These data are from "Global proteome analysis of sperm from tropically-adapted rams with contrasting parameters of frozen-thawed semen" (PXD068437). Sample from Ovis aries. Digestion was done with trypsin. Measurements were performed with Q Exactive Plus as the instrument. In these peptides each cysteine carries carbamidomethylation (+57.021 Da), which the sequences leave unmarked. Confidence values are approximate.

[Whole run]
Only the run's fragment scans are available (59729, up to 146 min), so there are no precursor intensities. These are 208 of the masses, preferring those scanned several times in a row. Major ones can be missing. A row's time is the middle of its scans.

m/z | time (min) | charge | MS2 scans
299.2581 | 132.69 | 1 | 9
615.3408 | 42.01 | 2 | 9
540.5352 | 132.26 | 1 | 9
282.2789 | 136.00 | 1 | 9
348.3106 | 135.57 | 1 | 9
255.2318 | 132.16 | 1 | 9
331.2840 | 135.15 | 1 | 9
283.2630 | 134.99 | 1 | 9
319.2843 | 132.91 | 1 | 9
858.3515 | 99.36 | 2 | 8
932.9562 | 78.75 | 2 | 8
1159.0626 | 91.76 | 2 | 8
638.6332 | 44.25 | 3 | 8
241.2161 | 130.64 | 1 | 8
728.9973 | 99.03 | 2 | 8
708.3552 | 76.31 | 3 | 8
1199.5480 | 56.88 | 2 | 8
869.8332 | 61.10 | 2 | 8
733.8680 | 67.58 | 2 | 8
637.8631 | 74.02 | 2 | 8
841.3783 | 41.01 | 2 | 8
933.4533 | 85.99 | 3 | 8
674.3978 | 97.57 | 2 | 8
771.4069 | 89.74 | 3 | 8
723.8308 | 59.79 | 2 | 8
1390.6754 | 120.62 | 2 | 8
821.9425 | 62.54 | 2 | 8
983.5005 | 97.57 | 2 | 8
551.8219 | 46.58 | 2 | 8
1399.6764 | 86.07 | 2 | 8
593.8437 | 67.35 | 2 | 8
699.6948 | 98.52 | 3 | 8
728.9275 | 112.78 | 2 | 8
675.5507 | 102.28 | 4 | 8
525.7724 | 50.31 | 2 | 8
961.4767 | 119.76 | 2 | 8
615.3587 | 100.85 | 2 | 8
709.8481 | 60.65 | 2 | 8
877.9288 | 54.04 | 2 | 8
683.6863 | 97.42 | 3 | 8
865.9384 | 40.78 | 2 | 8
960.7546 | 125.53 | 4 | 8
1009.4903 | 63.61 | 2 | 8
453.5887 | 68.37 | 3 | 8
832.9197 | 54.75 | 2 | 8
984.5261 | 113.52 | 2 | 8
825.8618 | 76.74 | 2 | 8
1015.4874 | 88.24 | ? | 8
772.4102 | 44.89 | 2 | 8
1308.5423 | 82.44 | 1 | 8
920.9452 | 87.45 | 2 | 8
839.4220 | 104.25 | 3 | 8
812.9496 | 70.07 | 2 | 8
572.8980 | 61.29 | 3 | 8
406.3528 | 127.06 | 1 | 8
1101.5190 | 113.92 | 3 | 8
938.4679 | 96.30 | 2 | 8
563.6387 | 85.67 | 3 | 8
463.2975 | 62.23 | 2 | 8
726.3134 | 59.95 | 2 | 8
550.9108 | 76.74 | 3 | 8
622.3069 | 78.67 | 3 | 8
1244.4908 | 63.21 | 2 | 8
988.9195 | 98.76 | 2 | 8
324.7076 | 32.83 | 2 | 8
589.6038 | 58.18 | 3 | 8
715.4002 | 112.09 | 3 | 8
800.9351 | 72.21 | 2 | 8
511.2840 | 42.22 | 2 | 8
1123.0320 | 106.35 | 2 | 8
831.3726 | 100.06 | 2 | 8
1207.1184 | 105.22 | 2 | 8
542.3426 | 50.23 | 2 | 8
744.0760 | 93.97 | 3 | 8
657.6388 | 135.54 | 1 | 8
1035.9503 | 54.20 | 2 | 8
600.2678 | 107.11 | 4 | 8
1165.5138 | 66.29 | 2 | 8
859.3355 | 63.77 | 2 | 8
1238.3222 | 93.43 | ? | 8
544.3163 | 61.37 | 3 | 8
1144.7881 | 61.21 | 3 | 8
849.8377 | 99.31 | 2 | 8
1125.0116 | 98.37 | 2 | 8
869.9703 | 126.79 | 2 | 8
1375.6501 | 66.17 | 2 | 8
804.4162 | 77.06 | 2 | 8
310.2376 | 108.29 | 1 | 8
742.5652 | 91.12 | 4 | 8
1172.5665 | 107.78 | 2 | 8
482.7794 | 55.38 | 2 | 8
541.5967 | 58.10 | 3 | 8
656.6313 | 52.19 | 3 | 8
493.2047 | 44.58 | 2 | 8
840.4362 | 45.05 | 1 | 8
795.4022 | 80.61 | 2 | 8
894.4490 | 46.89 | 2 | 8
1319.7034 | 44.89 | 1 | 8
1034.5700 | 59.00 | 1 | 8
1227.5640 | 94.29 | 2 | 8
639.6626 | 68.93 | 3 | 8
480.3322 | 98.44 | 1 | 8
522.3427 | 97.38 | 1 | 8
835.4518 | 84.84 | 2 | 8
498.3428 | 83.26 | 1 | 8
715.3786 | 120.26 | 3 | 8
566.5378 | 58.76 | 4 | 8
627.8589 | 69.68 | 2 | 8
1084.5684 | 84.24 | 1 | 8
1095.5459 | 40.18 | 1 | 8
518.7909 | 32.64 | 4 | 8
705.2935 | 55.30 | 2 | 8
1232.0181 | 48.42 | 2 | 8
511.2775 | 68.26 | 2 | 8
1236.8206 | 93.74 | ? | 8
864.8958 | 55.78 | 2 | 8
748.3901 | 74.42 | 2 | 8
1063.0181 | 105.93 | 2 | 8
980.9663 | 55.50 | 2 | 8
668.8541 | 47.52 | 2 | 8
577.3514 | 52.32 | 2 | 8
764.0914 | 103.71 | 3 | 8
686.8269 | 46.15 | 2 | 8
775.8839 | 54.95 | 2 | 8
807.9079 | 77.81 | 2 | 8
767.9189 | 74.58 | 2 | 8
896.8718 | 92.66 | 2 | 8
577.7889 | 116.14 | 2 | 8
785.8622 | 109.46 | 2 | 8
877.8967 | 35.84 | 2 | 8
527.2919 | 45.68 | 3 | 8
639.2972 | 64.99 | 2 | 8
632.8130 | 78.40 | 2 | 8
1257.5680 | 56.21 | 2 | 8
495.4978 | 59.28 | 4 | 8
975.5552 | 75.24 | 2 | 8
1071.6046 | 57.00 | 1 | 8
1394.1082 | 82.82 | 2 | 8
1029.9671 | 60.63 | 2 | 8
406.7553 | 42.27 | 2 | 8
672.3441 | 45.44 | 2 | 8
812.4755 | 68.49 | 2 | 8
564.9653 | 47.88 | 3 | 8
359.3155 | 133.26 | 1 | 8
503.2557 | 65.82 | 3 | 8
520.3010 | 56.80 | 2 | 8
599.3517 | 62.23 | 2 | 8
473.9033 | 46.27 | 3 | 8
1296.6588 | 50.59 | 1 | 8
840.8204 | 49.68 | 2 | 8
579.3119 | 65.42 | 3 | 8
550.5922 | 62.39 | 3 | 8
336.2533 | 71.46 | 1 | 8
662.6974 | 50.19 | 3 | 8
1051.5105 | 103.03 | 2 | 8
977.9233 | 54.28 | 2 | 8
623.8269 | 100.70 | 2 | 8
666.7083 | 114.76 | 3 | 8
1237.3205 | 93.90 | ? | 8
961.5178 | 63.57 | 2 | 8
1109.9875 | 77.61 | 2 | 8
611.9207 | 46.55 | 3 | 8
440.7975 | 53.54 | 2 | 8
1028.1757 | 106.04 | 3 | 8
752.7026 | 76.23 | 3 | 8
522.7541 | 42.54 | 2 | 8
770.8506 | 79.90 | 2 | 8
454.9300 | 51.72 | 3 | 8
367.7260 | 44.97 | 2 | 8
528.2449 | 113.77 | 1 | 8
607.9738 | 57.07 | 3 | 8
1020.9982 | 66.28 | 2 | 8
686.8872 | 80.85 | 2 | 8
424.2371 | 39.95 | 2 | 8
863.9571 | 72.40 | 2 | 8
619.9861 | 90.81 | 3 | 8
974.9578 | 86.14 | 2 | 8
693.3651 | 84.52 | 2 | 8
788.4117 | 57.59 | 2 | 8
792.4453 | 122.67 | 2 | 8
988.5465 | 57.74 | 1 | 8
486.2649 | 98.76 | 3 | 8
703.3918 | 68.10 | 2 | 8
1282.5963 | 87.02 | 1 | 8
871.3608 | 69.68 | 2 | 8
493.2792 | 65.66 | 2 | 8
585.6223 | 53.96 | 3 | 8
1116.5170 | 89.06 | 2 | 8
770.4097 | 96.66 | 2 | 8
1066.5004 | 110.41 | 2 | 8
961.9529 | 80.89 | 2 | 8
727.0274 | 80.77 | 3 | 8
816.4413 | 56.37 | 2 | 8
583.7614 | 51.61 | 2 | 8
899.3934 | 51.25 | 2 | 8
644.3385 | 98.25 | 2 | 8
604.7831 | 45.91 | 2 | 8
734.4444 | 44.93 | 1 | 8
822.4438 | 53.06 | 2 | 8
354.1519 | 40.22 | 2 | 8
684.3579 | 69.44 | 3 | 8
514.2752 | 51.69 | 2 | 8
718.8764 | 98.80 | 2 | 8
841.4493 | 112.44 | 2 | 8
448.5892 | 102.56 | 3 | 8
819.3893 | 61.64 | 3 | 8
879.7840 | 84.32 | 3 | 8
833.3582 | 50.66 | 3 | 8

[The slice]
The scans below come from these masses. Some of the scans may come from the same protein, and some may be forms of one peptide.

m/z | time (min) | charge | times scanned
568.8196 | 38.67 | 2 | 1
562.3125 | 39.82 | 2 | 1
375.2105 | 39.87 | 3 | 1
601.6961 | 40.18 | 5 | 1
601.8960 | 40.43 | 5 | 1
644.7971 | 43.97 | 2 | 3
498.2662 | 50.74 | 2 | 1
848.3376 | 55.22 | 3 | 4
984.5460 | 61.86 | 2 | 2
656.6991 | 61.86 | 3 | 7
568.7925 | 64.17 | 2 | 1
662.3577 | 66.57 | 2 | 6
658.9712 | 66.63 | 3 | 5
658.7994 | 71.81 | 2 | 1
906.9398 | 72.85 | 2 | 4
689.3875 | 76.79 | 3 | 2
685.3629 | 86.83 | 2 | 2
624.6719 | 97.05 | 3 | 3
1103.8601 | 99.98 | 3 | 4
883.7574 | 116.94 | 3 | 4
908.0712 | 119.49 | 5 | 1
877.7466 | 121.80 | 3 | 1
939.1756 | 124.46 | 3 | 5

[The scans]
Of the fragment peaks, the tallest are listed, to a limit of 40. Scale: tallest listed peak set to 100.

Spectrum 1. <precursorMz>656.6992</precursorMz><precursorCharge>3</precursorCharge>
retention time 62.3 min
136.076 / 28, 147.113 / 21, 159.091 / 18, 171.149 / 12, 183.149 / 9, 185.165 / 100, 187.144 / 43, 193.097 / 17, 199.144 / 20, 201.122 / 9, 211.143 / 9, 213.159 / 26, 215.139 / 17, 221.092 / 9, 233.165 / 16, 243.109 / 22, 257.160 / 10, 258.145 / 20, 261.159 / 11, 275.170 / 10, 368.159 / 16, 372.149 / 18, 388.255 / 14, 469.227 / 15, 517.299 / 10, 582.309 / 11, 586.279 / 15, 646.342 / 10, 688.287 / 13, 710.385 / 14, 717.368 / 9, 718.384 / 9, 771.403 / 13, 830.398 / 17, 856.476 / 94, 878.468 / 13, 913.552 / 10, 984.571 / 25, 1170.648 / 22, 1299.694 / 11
Matched peaks: y1+ (147.11), imm W (159.09), int PI-CO (183.15), a2+ (185.17), int TI-CO (187.14), int VT (201.12), int PI (211.14), b2+ (213.16), int TI (215.14), int NQ (243.11), y2-H2O+ (257.16), y2-NH3+ (258.15), y2+ (275.17), int NQE (372.15), y3+ (388.26), int PIEE (469.23), y4+ (517.30), int PIEEL (582.31), y5+ (646.34), y12++ (771.40), y7+ (856.48), y14++ (878.47), y8+ (984.57), y9+ (1170.65), y10+ (1299.69)
Suggested sequence: LVTINQEWKPIEELQK (confidence 99%)

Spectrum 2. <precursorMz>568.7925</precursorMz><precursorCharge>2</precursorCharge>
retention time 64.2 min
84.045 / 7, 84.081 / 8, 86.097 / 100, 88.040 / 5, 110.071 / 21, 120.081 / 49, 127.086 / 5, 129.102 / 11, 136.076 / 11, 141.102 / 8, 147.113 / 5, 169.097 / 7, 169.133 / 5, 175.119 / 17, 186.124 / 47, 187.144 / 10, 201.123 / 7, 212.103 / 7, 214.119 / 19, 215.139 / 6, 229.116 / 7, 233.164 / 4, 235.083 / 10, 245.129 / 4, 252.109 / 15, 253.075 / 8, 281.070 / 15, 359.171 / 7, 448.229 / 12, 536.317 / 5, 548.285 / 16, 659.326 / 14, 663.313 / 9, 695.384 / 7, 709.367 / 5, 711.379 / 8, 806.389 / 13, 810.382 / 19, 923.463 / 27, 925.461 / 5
Matched peaks: imm E-H2O (84.05), imm L/I (86.10), imm D (88.04), imm F (120.08), y1+ (175.12), a2+ (186.12), b2+ (214.12), y4+ (548.29), y5+ (663.31), y6+ (810.38), y7+ (923.46)
Suggested sequence: NVLFDEMLR (confidence 99%)

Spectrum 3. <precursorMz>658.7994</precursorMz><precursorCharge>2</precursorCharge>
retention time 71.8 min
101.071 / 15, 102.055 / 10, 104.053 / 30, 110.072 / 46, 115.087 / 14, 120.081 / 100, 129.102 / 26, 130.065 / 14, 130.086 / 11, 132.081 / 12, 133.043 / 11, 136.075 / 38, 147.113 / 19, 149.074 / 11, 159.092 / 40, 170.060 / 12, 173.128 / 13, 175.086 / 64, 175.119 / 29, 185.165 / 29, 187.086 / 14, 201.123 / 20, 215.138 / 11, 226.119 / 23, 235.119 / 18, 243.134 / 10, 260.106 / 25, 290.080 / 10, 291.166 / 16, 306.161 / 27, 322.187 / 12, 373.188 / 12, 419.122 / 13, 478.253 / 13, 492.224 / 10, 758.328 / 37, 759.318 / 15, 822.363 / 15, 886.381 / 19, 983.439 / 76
Matched peaks: imm Q (101.07), imm E (102.06), imm F (120.08), imm C(cam) (133.04), imm W (159.09), y1+ (175.12), a2+ (306.16), y2+ (322.19), int PQF (373.19), y7++ (492.22), y5+ (758.33), y6+ (886.38), y7+ (983.44)
Suggested sequence: FWPQFCEFR (confidence 98%)

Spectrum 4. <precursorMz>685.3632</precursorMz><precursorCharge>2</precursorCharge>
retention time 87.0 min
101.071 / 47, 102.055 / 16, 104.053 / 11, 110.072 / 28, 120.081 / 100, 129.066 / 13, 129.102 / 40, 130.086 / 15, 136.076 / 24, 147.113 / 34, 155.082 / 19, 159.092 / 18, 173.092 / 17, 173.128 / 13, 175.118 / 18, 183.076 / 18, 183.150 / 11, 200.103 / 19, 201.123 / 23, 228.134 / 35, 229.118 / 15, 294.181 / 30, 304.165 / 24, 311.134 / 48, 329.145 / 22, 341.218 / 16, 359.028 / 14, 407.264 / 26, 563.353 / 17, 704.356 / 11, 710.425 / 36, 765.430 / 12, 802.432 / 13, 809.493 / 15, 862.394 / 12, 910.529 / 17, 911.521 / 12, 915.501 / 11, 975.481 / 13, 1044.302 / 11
Matched peaks: imm Q (101.07), a1+ (102.06), imm M (104.05), imm F (120.08), y1-H2O+ (129.10), y1-NH3+ (130.09), y1+ (147.11), a2+ (173.09), int TV-CO (173.13), b2-H2O+ (183.08), int AQ (200.10), int TV (201.12), y2+ (294.18), int VFG (304.17), b3-H2O+ (311.13), b3+ (329.15), y3+ (407.26), y5+ (563.35), y6+ (710.43), y7+ (809.49), y8+ (910.53)
Suggested sequence: EAQMTVFGVLFK (confidence 99%)

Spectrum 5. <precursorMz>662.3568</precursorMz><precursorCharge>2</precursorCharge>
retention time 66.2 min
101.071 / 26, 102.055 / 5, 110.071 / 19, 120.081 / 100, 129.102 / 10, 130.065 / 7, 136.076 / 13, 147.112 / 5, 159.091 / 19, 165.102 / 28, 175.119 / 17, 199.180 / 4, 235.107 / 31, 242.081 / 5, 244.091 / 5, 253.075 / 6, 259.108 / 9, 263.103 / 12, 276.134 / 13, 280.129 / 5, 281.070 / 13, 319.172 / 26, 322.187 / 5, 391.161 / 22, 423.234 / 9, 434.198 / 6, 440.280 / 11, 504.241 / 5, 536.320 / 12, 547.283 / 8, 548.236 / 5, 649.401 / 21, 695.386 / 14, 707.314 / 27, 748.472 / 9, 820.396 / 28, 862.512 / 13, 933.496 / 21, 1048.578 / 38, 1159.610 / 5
Matched peaks: imm Q (101.07), imm F (120.08), y1+ (175.12), int QD (244.09), b2-NH3+ (259.11), b2+ (276.13), y2+ (322.19), b3+ (391.16), y3+ (423.23), y4+ (536.32), y5+ (649.40), y6+ (748.47), y7+ (862.51), y9+ (1048.58), y10-NH3+ (1159.61)
Suggested sequence: FQDANVLLTFR (confidence 99%)
Looks chimeric with: DFQLLCLDGSR [z=2] - b2+ (263.10), y3+ (319.17), y4+ (434.20), b4+ (504.24), y5+ (547.28), y6+ (707.31), y7+ (820.40)

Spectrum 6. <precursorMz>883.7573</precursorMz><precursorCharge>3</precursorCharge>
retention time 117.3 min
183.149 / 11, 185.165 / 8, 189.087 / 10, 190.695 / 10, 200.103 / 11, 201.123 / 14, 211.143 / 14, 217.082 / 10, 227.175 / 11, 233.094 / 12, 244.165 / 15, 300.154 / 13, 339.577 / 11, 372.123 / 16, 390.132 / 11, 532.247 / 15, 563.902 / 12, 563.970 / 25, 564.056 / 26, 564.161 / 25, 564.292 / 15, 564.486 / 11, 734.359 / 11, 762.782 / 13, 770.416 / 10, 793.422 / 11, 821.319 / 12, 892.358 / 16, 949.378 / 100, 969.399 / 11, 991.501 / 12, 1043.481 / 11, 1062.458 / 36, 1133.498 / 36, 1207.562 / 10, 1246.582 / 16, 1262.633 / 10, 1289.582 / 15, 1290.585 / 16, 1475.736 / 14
Matched peaks: int TS (189.09), int IL (227.18), a2+ (233.09), int GEL (300.15), b3-H2O+ (372.12), b3+ (390.13), y4+ (532.25), y6+ (821.32), y7+ (892.36), y8+ (949.38), y9+ (1062.46), y10+ (1133.50), y11+ (1246.58), b12+ (1289.58), b12+ iso1 (1290.59)
Suggested sequence: EMELTSGELALDILALGACENQDR with an M+1 precursor (confidence 90%)

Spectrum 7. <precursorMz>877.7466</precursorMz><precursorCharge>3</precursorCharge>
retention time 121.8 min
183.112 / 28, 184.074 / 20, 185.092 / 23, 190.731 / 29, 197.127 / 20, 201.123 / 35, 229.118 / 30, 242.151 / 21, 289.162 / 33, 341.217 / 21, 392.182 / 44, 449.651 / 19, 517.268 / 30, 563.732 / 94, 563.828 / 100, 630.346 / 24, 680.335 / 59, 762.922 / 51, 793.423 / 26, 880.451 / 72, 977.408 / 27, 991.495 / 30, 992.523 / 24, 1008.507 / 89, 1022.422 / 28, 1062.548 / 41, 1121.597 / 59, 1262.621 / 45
Matched peaks: int GAL (242.15), y2+ (289.16), int NLL (341.22), int YVE (392.18), y4+ (517.27), y5+ (680.34), y6+ (793.42), y7+ (880.45), y8-NH3+ (991.50), y8+ (1008.51), b11+ (1022.42), y9+ (1121.60)
Suggested sequence: TMGDGALGGFDMENLLQSLYVENR with an M+1 precursor (confidence 90%)

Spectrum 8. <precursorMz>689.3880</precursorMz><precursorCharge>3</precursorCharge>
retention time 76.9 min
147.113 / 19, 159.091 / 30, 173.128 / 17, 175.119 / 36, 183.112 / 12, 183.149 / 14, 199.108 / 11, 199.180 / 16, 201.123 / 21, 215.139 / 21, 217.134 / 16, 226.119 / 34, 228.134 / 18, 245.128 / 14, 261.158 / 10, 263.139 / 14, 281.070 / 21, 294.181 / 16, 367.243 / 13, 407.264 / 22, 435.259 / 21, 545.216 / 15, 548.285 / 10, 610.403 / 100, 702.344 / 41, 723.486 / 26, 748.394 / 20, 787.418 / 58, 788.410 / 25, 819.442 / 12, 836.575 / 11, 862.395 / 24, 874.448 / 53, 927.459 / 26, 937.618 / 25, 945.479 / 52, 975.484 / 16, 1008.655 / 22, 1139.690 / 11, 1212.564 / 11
Matched peaks: y1+ (147.11), b2-H2O+ (226.12), int PLR (367.24), y5+ (610.40), b6+ (702.34), y6+ (723.49), y7+ (836.58), b8+ (927.46), y8+ (937.62), y9+ (1008.66), y10+ (1139.69), b11-H2O+ (1212.56)
Suggested sequence: KDVDPFPQMATLLPLRPK (confidence 90%)

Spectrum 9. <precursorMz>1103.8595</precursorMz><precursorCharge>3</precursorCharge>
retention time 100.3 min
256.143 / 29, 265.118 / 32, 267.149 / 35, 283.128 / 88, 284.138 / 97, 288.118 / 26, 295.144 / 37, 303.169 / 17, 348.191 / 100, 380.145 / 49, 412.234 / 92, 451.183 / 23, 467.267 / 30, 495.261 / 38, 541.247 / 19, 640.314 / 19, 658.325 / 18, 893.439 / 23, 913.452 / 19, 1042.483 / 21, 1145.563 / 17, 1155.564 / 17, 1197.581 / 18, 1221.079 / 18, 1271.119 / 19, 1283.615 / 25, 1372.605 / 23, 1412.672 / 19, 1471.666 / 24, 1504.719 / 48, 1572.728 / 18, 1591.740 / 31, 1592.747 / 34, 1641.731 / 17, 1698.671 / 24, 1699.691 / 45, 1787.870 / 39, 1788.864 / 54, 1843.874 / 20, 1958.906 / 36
Matched peaks: y2-H2O+ (265.12), y2+ (283.13), int ADT (288.12), b3+ (348.19), y3-H2O+ (380.15), int PWK (412.23), y4-H2O+ (451.18), a4+ (467.27), b4+ (495.26), b5-H2O+ (640.31), b5+ (658.33), b20++ (1221.08), b24-NH3++ (1412.67), y14-H2O+ (1592.75)
Suggested sequence: TVFFYPWKPTSESELEQSFHVTSLADTY (confidence 60%)

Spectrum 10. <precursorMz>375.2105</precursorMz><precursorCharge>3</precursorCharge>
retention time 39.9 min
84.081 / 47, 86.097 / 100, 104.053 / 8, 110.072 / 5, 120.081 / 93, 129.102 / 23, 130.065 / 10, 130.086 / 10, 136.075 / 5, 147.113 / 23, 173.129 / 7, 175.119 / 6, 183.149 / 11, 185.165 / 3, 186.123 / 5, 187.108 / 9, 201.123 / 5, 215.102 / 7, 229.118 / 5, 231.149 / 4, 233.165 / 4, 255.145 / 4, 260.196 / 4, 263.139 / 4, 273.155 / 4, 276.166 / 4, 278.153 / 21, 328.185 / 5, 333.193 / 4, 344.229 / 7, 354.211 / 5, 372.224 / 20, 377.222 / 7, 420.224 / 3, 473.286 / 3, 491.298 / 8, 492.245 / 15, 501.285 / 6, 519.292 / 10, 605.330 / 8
Matched peaks: imm K-NH3 (84.08), imm L/I (86.10), imm M (104.05), imm F (120.08), y1-H2O+ (129.10), y1-NH3+ (130.09), y1+ (147.11), b2+ (186.12), int SV (187.11), int LD-CO (201.12), int DV (215.10), int LD (229.12), b3-H2O+ (255.15), b3+ (273.16), y2+ (278.15), int LDV (328.19), a4+ (344.23), b4-H2O+ (354.21), b4+ (372.22), y3+ (377.22), a5+ (491.30), y4+ (492.25), b5-H2O+ (501.29), b5+ (519.29), y5+ (605.33)
Suggested sequence: KGSVFLDVMK (confidence 99%)

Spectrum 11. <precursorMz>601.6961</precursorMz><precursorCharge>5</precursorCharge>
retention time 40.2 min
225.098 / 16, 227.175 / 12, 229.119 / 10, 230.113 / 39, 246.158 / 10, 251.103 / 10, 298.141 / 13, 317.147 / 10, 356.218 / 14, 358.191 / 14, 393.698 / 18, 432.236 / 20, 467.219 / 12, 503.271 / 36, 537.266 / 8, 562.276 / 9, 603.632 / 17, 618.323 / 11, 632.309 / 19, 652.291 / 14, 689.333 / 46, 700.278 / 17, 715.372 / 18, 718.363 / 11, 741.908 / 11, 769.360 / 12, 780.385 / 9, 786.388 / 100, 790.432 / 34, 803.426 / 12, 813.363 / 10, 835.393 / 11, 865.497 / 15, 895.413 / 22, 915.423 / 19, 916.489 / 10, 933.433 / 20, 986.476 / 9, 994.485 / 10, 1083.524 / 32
Matched peaks: int SH (225.10), int VE (229.12), y2+ (246.16), int PAE (298.14), y7++ (393.70), y3+ (432.24), y4+ (503.27), y5+ (632.31), y6+ (689.33), y7-NH3+ (769.36), y7+ (786.39), y8+ (915.42), y9+ (986.48), y10+ (1083.52)
Suggested sequence: MTSHPIHTAVEGVSHSLHPAEPGEAWAR (confidence 90%)

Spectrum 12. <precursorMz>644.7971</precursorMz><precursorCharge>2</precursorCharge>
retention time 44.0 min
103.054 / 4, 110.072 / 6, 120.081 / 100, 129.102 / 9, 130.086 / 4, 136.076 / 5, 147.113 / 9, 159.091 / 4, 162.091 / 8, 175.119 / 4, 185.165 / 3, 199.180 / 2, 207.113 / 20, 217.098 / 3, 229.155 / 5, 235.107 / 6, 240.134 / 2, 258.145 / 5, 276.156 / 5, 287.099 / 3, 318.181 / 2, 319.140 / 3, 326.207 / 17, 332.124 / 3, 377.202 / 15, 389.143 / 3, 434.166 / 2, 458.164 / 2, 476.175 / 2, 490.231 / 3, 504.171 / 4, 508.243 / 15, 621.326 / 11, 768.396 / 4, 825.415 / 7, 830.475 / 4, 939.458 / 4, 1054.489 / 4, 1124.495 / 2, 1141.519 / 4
Matched peaks: imm F (120.08), y1-H2O+ (129.10), y1-NH3+ (130.09), y1+ (147.11), a2+ (207.11), b2-H2O+ (217.10), b2+ (235.11), y2-H2O+ (258.15), y2+ (276.16), int DNG (287.10), int GFL (318.18), int NGF (319.14), b3-H2O+ (332.12), y3+ (377.20), int DNGF (434.17), y4-H2O+ (490.23), b5-NH3+ (504.17), y4+ (508.24), y5+ (621.33), y6+ (768.40), y7+ (825.42), y8+ (939.46), y9+ (1054.49), y10-NH3+ (1124.50), y10+ (1141.52)
Suggested sequence: FSDNGFLMTEK (confidence 99%)

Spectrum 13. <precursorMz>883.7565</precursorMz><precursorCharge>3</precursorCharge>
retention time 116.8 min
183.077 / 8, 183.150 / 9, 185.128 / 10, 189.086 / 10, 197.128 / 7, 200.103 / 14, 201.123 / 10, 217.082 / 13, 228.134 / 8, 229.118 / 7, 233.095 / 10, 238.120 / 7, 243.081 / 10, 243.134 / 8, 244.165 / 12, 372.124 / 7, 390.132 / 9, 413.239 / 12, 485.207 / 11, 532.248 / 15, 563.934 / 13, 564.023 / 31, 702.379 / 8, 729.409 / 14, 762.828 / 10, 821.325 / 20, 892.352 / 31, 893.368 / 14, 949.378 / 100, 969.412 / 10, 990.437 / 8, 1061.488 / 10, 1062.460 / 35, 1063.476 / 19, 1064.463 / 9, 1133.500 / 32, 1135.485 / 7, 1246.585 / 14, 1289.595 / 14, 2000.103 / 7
Matched peaks: int LA (185.13), int TS (189.09), int LD-CO (201.12), int LD (229.12), a2+ (233.10), b2-H2O+ (243.08), int EL (243.13), b3-H2O+ (372.12), b3+ (390.13), int LALD (413.24), b4-H2O+ (485.21), y4+ (532.25), y6+ (821.33), y7+ (892.35), y8+ (949.38), b9+ (990.44), b10+ (1061.49), y9+ (1062.46), y10+ (1133.50), y11+ (1246.59), b12+ (1289.60)
Suggested sequence: EMELTSGELALDILALGACENQDR with an M+1 precursor (confidence 90%)

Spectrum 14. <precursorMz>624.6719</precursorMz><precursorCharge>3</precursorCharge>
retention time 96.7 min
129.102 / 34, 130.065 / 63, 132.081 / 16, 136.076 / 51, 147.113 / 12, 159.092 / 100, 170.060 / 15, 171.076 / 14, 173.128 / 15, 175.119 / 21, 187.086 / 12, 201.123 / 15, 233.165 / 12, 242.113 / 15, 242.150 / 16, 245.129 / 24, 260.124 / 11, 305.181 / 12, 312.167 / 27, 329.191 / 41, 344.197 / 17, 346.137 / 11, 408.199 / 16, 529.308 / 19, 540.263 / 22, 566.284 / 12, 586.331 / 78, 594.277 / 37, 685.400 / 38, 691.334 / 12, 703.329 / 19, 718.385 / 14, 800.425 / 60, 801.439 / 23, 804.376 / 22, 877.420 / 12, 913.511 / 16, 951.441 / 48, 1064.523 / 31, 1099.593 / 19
Matched peaks: imm W (159.09), b2-H2O+ (171.08), int SI-CO (173.13), y1+ (175.12), int SI (201.12), b3-H2O+ (242.11), int AVA (242.15), int PF (245.13), b3+ (260.12), y3-NH3+ (312.17), y3+ (329.19), int PFV (344.20), y5+ (529.31), y6+ (586.33), y7+ (685.40), y8+ (800.43), y9+ (913.51), y10+ (1099.59)
Suggested sequence: TSAVAPFVWLDVGSIPGR (confidence 99%)

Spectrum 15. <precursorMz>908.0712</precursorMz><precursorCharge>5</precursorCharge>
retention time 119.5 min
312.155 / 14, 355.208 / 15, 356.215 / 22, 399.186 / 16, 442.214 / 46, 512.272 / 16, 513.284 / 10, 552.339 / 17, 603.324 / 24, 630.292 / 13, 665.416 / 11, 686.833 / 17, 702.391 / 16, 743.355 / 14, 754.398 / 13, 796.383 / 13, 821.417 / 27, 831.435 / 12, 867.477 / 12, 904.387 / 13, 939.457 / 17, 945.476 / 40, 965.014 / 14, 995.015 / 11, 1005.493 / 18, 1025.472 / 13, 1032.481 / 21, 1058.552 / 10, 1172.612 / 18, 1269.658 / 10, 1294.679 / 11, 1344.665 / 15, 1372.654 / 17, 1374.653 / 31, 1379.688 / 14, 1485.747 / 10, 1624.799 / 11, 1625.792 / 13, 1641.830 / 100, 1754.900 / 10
Matched peaks: none made
Suggested sequence: none found

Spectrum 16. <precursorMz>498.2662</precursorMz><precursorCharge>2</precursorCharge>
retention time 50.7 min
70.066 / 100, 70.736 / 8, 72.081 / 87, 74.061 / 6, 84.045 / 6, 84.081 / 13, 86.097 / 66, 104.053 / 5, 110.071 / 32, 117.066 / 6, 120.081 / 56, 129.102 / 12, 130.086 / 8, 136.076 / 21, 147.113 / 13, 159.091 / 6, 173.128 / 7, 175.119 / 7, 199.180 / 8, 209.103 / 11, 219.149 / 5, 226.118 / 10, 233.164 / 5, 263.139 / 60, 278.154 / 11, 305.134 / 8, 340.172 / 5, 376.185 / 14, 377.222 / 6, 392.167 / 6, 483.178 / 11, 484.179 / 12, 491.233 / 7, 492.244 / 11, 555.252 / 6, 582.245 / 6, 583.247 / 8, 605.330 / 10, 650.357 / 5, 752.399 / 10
Against scan 10, this peptide measures about 128.09 Da lighter. Recurring here: that scan's y1+, y2+, y3+, y4+ and y5+.
Matched peaks: imm V (72.08), imm K-NH3 (84.08), imm L/I (86.10), imm M (104.05), a2+ (117.07), imm F (120.08), y1-H2O+ (129.10), y1-NH3+ (130.09), y1+ (147.11), b3-H2O+ (226.12), y2+ (278.15), int FLD (376.19), y3+ (377.22), y4+ (492.24), y5+ (605.33), y6+ (752.40)
Suggested sequence: GSVFLDVMK (confidence 99%)

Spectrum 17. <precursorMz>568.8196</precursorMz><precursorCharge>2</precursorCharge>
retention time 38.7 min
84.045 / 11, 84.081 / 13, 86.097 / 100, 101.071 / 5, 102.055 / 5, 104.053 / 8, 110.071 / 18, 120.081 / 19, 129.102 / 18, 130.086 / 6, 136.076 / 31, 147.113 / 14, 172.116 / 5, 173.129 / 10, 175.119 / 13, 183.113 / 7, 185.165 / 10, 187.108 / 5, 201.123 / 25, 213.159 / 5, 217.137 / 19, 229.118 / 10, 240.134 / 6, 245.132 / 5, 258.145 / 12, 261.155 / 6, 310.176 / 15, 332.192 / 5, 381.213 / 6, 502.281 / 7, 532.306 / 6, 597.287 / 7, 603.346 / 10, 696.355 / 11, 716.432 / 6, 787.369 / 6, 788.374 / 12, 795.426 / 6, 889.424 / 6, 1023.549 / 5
Matched peaks: imm K-NH3 (84.08), imm L/I (86.10), y1-H2O+ (129.10), y1-NH3+ (130.09), imm Y (136.08), y1+ (147.11), a2+ (173.13), b2-H2O+ (183.11), b2+ (201.12), b3-H2O+ (240.13), b3+ (258.15), y2+ (261.16), y3+ (332.19), y5+ (532.31), y6+ (603.35), y7+ (716.43), y10+ (1023.55)
Suggested sequence: ISGYIASLANK (confidence 99%)

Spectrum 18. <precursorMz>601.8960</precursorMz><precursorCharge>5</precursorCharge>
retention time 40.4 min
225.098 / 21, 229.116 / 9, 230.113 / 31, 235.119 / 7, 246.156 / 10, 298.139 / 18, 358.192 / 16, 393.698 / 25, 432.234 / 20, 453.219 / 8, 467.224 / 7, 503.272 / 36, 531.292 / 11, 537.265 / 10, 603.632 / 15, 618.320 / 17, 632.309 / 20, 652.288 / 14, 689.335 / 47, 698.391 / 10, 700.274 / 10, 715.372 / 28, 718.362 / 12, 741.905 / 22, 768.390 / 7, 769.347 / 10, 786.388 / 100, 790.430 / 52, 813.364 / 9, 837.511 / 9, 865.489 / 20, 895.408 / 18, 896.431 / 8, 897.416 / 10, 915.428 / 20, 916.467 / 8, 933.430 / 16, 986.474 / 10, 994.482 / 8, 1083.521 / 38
Matched peaks: int SH (225.10), int VE (229.12), int HP (235.12), y2+ (246.16), int PAE (298.14), y7++ (393.70), y3+ (432.23), b8++ (453.22), y4+ (503.27), y5+ (632.31), y6+ (689.34), y7+ (786.39), y8-H2O+ (897.42), y8+ (915.43), y9+ (986.47), y10+ (1083.52)
Suggested sequence: MTSHPIHTAVEGVSHSLHPAEPGEAWAR with an M+1 precursor (confidence 90%)

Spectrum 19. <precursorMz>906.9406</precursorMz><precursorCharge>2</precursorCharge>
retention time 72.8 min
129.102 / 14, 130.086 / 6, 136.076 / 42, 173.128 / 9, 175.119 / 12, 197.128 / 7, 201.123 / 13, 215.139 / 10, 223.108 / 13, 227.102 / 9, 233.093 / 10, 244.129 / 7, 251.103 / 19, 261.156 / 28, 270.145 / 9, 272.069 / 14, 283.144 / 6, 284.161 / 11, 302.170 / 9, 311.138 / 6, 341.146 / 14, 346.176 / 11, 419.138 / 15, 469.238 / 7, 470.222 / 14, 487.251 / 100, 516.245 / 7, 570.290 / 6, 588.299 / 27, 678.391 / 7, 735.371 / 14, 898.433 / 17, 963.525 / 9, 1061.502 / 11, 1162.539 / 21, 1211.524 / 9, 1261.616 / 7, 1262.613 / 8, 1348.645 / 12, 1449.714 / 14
Matched peaks: y1-H2O+ (129.10), y1-NH3+ (130.09), imm Y (136.08), int SI-CO (173.13), int IT-H2O (197.13), int SI (201.12), int IT (215.14), a2+ (223.11), int PE (227.10), b2-H2O+ (233.09), y2-NH3+ (244.13), b2+ (251.10), y2+ (261.16), int YF-CO (283.14), int SIT-H2O (284.16), int SIT (302.17), int YF (311.14), int PEN (341.15), b3-H2O+ (346.18), y4-H2O+ (469.24), y4-NH3+ (470.22), y4+ (487.25), y5-H2O+ (570.29), y5+ (588.30), y6+ (735.37), y7+ (898.43), y8+ (1061.50), y9+ (1162.54), y10+ (1261.62), y10+ iso1 (1262.61), y11+ (1348.65), y12+ (1449.71)
Suggested sequence: YSITSVTYYFTPENK (confidence 99%)

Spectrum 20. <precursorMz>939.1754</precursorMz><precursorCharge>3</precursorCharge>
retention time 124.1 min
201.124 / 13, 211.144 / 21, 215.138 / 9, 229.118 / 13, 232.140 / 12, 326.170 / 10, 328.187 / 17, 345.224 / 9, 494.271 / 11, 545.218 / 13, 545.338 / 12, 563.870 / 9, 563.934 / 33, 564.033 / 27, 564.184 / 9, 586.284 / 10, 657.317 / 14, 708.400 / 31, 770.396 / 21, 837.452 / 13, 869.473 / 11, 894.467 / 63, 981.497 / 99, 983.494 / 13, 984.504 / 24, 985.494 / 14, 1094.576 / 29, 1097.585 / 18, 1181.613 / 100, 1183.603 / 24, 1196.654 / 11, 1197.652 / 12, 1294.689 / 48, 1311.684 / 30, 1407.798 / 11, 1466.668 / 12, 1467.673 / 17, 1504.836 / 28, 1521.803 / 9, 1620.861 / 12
Matched peaks: int IS (201.12), int PL (211.14), int DI (229.12), y2+ (232.14), int DPL (326.17), int IVD (328.19), y3+ (345.22), y5+ (545.34), b6+ (586.28), b7+ (657.32), y6+ (708.40), b8+ (770.40), y7+ (837.45), b9+ (869.47), y8+ (894.47), y9+ (981.50), b10+ (984.50), y10+ (1094.58), b11+ (1097.59), y11+ (1181.61), b12+ (1196.65), b12+ iso1 (1197.65), y12+ (1294.69), b13+ (1311.68), y13+ (1407.80), y14+ (1504.84), b15+ (1521.80)
Suggested sequence: ADKN[+0.9840]GVAIVDIVDPLISLSGEYSIIGR (confidence 90%)

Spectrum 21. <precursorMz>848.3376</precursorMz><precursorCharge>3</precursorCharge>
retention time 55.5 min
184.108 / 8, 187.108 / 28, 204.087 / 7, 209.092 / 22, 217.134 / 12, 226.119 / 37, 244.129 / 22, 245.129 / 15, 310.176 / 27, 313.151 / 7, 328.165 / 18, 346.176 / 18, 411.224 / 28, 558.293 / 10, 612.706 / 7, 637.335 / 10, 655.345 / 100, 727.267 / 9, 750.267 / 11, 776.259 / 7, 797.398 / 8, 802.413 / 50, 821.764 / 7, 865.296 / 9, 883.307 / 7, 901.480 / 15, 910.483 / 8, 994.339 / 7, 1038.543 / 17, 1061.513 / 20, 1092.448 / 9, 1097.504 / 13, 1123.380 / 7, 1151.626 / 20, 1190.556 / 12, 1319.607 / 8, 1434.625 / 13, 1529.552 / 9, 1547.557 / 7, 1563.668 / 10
Matched peaks: none made
Suggested sequence: no confident match

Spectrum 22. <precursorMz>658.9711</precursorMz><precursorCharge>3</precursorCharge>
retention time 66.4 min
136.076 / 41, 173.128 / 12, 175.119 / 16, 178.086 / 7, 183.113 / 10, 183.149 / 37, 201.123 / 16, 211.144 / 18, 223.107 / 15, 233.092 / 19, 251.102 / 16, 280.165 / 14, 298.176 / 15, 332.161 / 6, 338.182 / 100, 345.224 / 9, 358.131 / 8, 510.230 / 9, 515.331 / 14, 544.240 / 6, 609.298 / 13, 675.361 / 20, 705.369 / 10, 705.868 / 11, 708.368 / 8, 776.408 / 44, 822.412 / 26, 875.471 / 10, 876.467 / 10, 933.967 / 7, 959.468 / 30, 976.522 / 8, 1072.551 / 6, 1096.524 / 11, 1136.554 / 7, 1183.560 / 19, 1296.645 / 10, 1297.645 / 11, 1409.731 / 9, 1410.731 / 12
Matched peaks: none made
Suggested sequence: none found

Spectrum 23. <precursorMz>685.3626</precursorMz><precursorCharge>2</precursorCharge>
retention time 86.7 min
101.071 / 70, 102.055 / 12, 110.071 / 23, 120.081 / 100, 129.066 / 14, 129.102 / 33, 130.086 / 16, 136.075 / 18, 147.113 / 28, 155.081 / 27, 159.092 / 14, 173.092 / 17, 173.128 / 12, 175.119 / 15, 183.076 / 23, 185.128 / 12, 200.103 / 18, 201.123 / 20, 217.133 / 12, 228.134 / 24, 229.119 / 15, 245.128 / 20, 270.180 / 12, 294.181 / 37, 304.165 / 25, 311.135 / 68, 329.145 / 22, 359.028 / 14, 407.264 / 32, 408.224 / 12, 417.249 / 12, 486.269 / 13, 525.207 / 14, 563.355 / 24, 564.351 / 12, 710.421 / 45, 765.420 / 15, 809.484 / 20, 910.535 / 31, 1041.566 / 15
Same precursor as scan 4 and at about the same time. Shared peaks include that scan's b3+, y1+, y2+, y3+, y5+, y6+, y7+ and y8+.
Matched peaks: imm Q (101.07), a1+ (102.06), imm F (120.08), y1-H2O+ (129.10), y1-NH3+ (130.09), y1+ (147.11), a2+ (173.09), int TV-CO (173.13), b2-H2O+ (183.08), int AQ (200.10), int TV (201.12), int GVL (270.18), y2+ (294.18), int VFG (304.17), b3-H2O+ (311.14), b3+ (329.15), y3+ (407.26), int FGVL (417.25), y5+ (563.36), y6+ (710.42), y7+ (809.48), y8+ (910.54), y9+ (1041.57)
Suggested sequence: EAQMTVFGVLFK (confidence 99%)

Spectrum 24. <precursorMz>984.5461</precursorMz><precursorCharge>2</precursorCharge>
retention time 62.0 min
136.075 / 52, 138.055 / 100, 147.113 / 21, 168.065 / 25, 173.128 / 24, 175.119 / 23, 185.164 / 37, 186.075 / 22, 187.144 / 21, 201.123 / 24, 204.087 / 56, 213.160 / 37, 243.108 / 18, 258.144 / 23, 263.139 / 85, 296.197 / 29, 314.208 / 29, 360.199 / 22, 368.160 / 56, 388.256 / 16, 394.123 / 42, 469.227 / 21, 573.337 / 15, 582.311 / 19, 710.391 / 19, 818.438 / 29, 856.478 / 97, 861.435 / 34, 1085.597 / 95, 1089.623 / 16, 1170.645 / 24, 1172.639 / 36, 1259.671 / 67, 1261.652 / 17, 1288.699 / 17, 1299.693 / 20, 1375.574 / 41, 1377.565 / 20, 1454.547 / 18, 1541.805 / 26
Same neutral mass as scan 1, at another charge and at about the same time. The peaks in common include scan 1's b2+, y1+, y3+, y7+, y9+ and y10+.
Matched peaks: y1+ (147.11), a2+ (185.16), b2+ (213.16), y2-NH3+ (258.14), b3-H2O+ (296.20), b3+ (314.21), y3+ (388.26), int PIEE (469.23), int PIEEL (582.31), y7+ (856.48), y9+ (1170.65), y10+ (1299.69), y12+ (1541.81)
Suggested sequence: LVTINQEWKPIEELQK (confidence 99%)

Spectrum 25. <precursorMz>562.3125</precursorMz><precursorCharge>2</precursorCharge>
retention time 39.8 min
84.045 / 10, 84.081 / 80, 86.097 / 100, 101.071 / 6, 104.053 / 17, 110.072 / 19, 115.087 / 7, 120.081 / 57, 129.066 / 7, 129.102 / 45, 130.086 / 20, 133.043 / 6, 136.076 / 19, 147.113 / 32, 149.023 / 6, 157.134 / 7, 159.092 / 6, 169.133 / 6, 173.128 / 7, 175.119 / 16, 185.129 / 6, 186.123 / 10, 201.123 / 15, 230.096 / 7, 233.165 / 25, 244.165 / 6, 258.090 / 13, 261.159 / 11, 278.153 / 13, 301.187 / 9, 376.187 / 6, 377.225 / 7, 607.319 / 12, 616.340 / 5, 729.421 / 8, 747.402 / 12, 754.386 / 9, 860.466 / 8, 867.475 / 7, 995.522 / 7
Same neutral mass as scan 10, in a different charge state and at about the same time. The peaks in common include that scan's b2+, y1+, y2+ and y3+.
Matched peaks: imm K-NH3 (84.08), imm L/I (86.10), imm M (104.05), imm F (120.08), y1-H2O+ (129.10), y1-NH3+ (130.09), y1+ (147.11), b2+ (186.12), int FL-CO (233.17), int FL (261.16), y2+ (278.15), int FLD (376.19), y3+ (377.23), b7+ (747.40), y9+ (995.52)
Suggested sequence: KGSVFLDVMK (confidence 99%)

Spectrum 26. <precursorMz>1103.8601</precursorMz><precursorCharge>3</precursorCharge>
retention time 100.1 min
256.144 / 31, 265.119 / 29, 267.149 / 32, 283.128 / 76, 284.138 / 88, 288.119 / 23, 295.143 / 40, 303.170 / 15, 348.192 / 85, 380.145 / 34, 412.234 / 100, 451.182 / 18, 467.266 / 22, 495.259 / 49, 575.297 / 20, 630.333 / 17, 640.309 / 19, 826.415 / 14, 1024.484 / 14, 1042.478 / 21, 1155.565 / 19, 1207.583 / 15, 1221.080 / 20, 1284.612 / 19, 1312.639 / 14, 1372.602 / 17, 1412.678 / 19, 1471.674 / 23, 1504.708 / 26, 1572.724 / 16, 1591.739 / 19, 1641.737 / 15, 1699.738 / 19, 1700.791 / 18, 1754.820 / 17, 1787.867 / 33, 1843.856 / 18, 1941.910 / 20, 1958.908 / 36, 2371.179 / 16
Matched peaks: y2-H2O+ (265.12), y2+ (283.13), int ADT (288.12), b3+ (348.19), y3-H2O+ (380.15), int PWK (412.23), y4-H2O+ (451.18), a4+ (467.27), b4+ (495.26), b9-NH3++ (575.30), b5-H2O+ (640.31), b20++ (1221.08), b24-NH3++ (1412.68), b16+ (1941.91)
Suggested sequence: TVFFYPWKPTSESELEQSFHVTSLADTY (confidence 60%)

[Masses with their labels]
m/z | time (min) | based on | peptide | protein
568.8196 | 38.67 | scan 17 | ISGYIASLANK | ATP synthase peripheral stalk subunit b, mitochondrial (A0A836CV66)
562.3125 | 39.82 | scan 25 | KGSVFLDVMK | ATP synthase peripheral stalk subunit b, mitochondrial (A0A836CV66)
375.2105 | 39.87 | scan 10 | KGSVFLDVMK | ATP synthase peripheral stalk subunit b, mitochondrial (A0A836CV66)
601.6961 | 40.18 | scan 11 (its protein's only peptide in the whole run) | MTSHPIHTAVEGVSHSLHPAEPGEAWAR | Uncharacterized protein (A0AC11E7R2) (rests on one peptide)
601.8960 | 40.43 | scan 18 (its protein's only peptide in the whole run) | MTSHPIHTAVEGVSHSLHPAEPGEAWAR with an M+1 precursor | Uncharacterized protein (A0AC11E7R2) (rests on one peptide)
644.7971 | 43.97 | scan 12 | FSDNGFLMTEK | Beta-mannosidase (A0A836AE47)
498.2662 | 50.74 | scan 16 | GSVFLDVMK | ATP synthase peripheral stalk subunit b, mitochondrial (A0A836CV66)
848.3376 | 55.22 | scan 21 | not assigned | -
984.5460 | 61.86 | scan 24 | LVTINQEWKPIEELQK | ATPase family gene 2 protein homolog B (A0A836A120)
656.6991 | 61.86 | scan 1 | LVTINQEWKPIEELQK | ATPase family gene 2 protein homolog B (A0A836A120)
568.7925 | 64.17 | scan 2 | NVLFDEMLR | RGS22
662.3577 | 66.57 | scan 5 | FQDANVLLTFR | ATP synthase peripheral stalk subunit b, mitochondrial (A0A836CV66)
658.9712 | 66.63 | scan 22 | not assigned | -
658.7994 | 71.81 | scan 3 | FWPQFCEFR | RGS22
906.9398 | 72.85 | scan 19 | YSITSVTYYFTPENK | ATP synthase peripheral stalk subunit b, mitochondrial (A0A836CV66)
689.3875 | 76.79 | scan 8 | KDVDPFPQMATLLPLRPK | RGS22
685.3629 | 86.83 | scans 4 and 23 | EAQMTVFGVLFK | RGS22
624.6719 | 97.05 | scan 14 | TSAVAPFVWLDVGSIPGR | Beta-mannosidase (A0A836AE47)
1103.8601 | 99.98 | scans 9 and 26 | TVFFYPWKPTSESELEQSFHVTSLADTY (uncertain) | Beta-mannosidase (A0A836AE47), if the peptide is right
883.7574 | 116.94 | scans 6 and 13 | EMELTSGELALDILALGACENQDR with an M+1 precursor | ATP synthase peripheral stalk subunit b, mitochondrial (A0A836CV66)
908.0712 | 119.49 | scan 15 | not assigned | -
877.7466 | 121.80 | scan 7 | TMGDGALGGFDMENLLQSLYVENR with an M+1 precursor | RGS22
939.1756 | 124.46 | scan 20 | ADKN[+0.9840]GVAIVDIVDPLISLSGEYSIIGR | SOD1

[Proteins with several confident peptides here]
- Scans 2, 3, 4, 7, 8 and 23: 5 peptides of Regulator of G protein signaling 22 (RGS22, A0AC11CIL0). These scans cover residues 358-366, 527-544, 640-663 and 1108-1128 of its 1257 residues.
- Scans 5, 6, 10, 13, 16, 17, 19 and 25: 6 peptides of ATP synthase peripheral stalk subunit b, mitochondrial (JEQ12_006696, A0A836CV66). These scans cover residues 84-94, 119-142, 193-207, 246-256 and 380-389 of its 714 residues.
- Scans 12 and 14: 2 peptides of Beta-mannosidase (JEQ12_017242, A0A836AE47). These scans cover residues 821-849 of its 879 residues. Scans 9 and 26 may belong here too.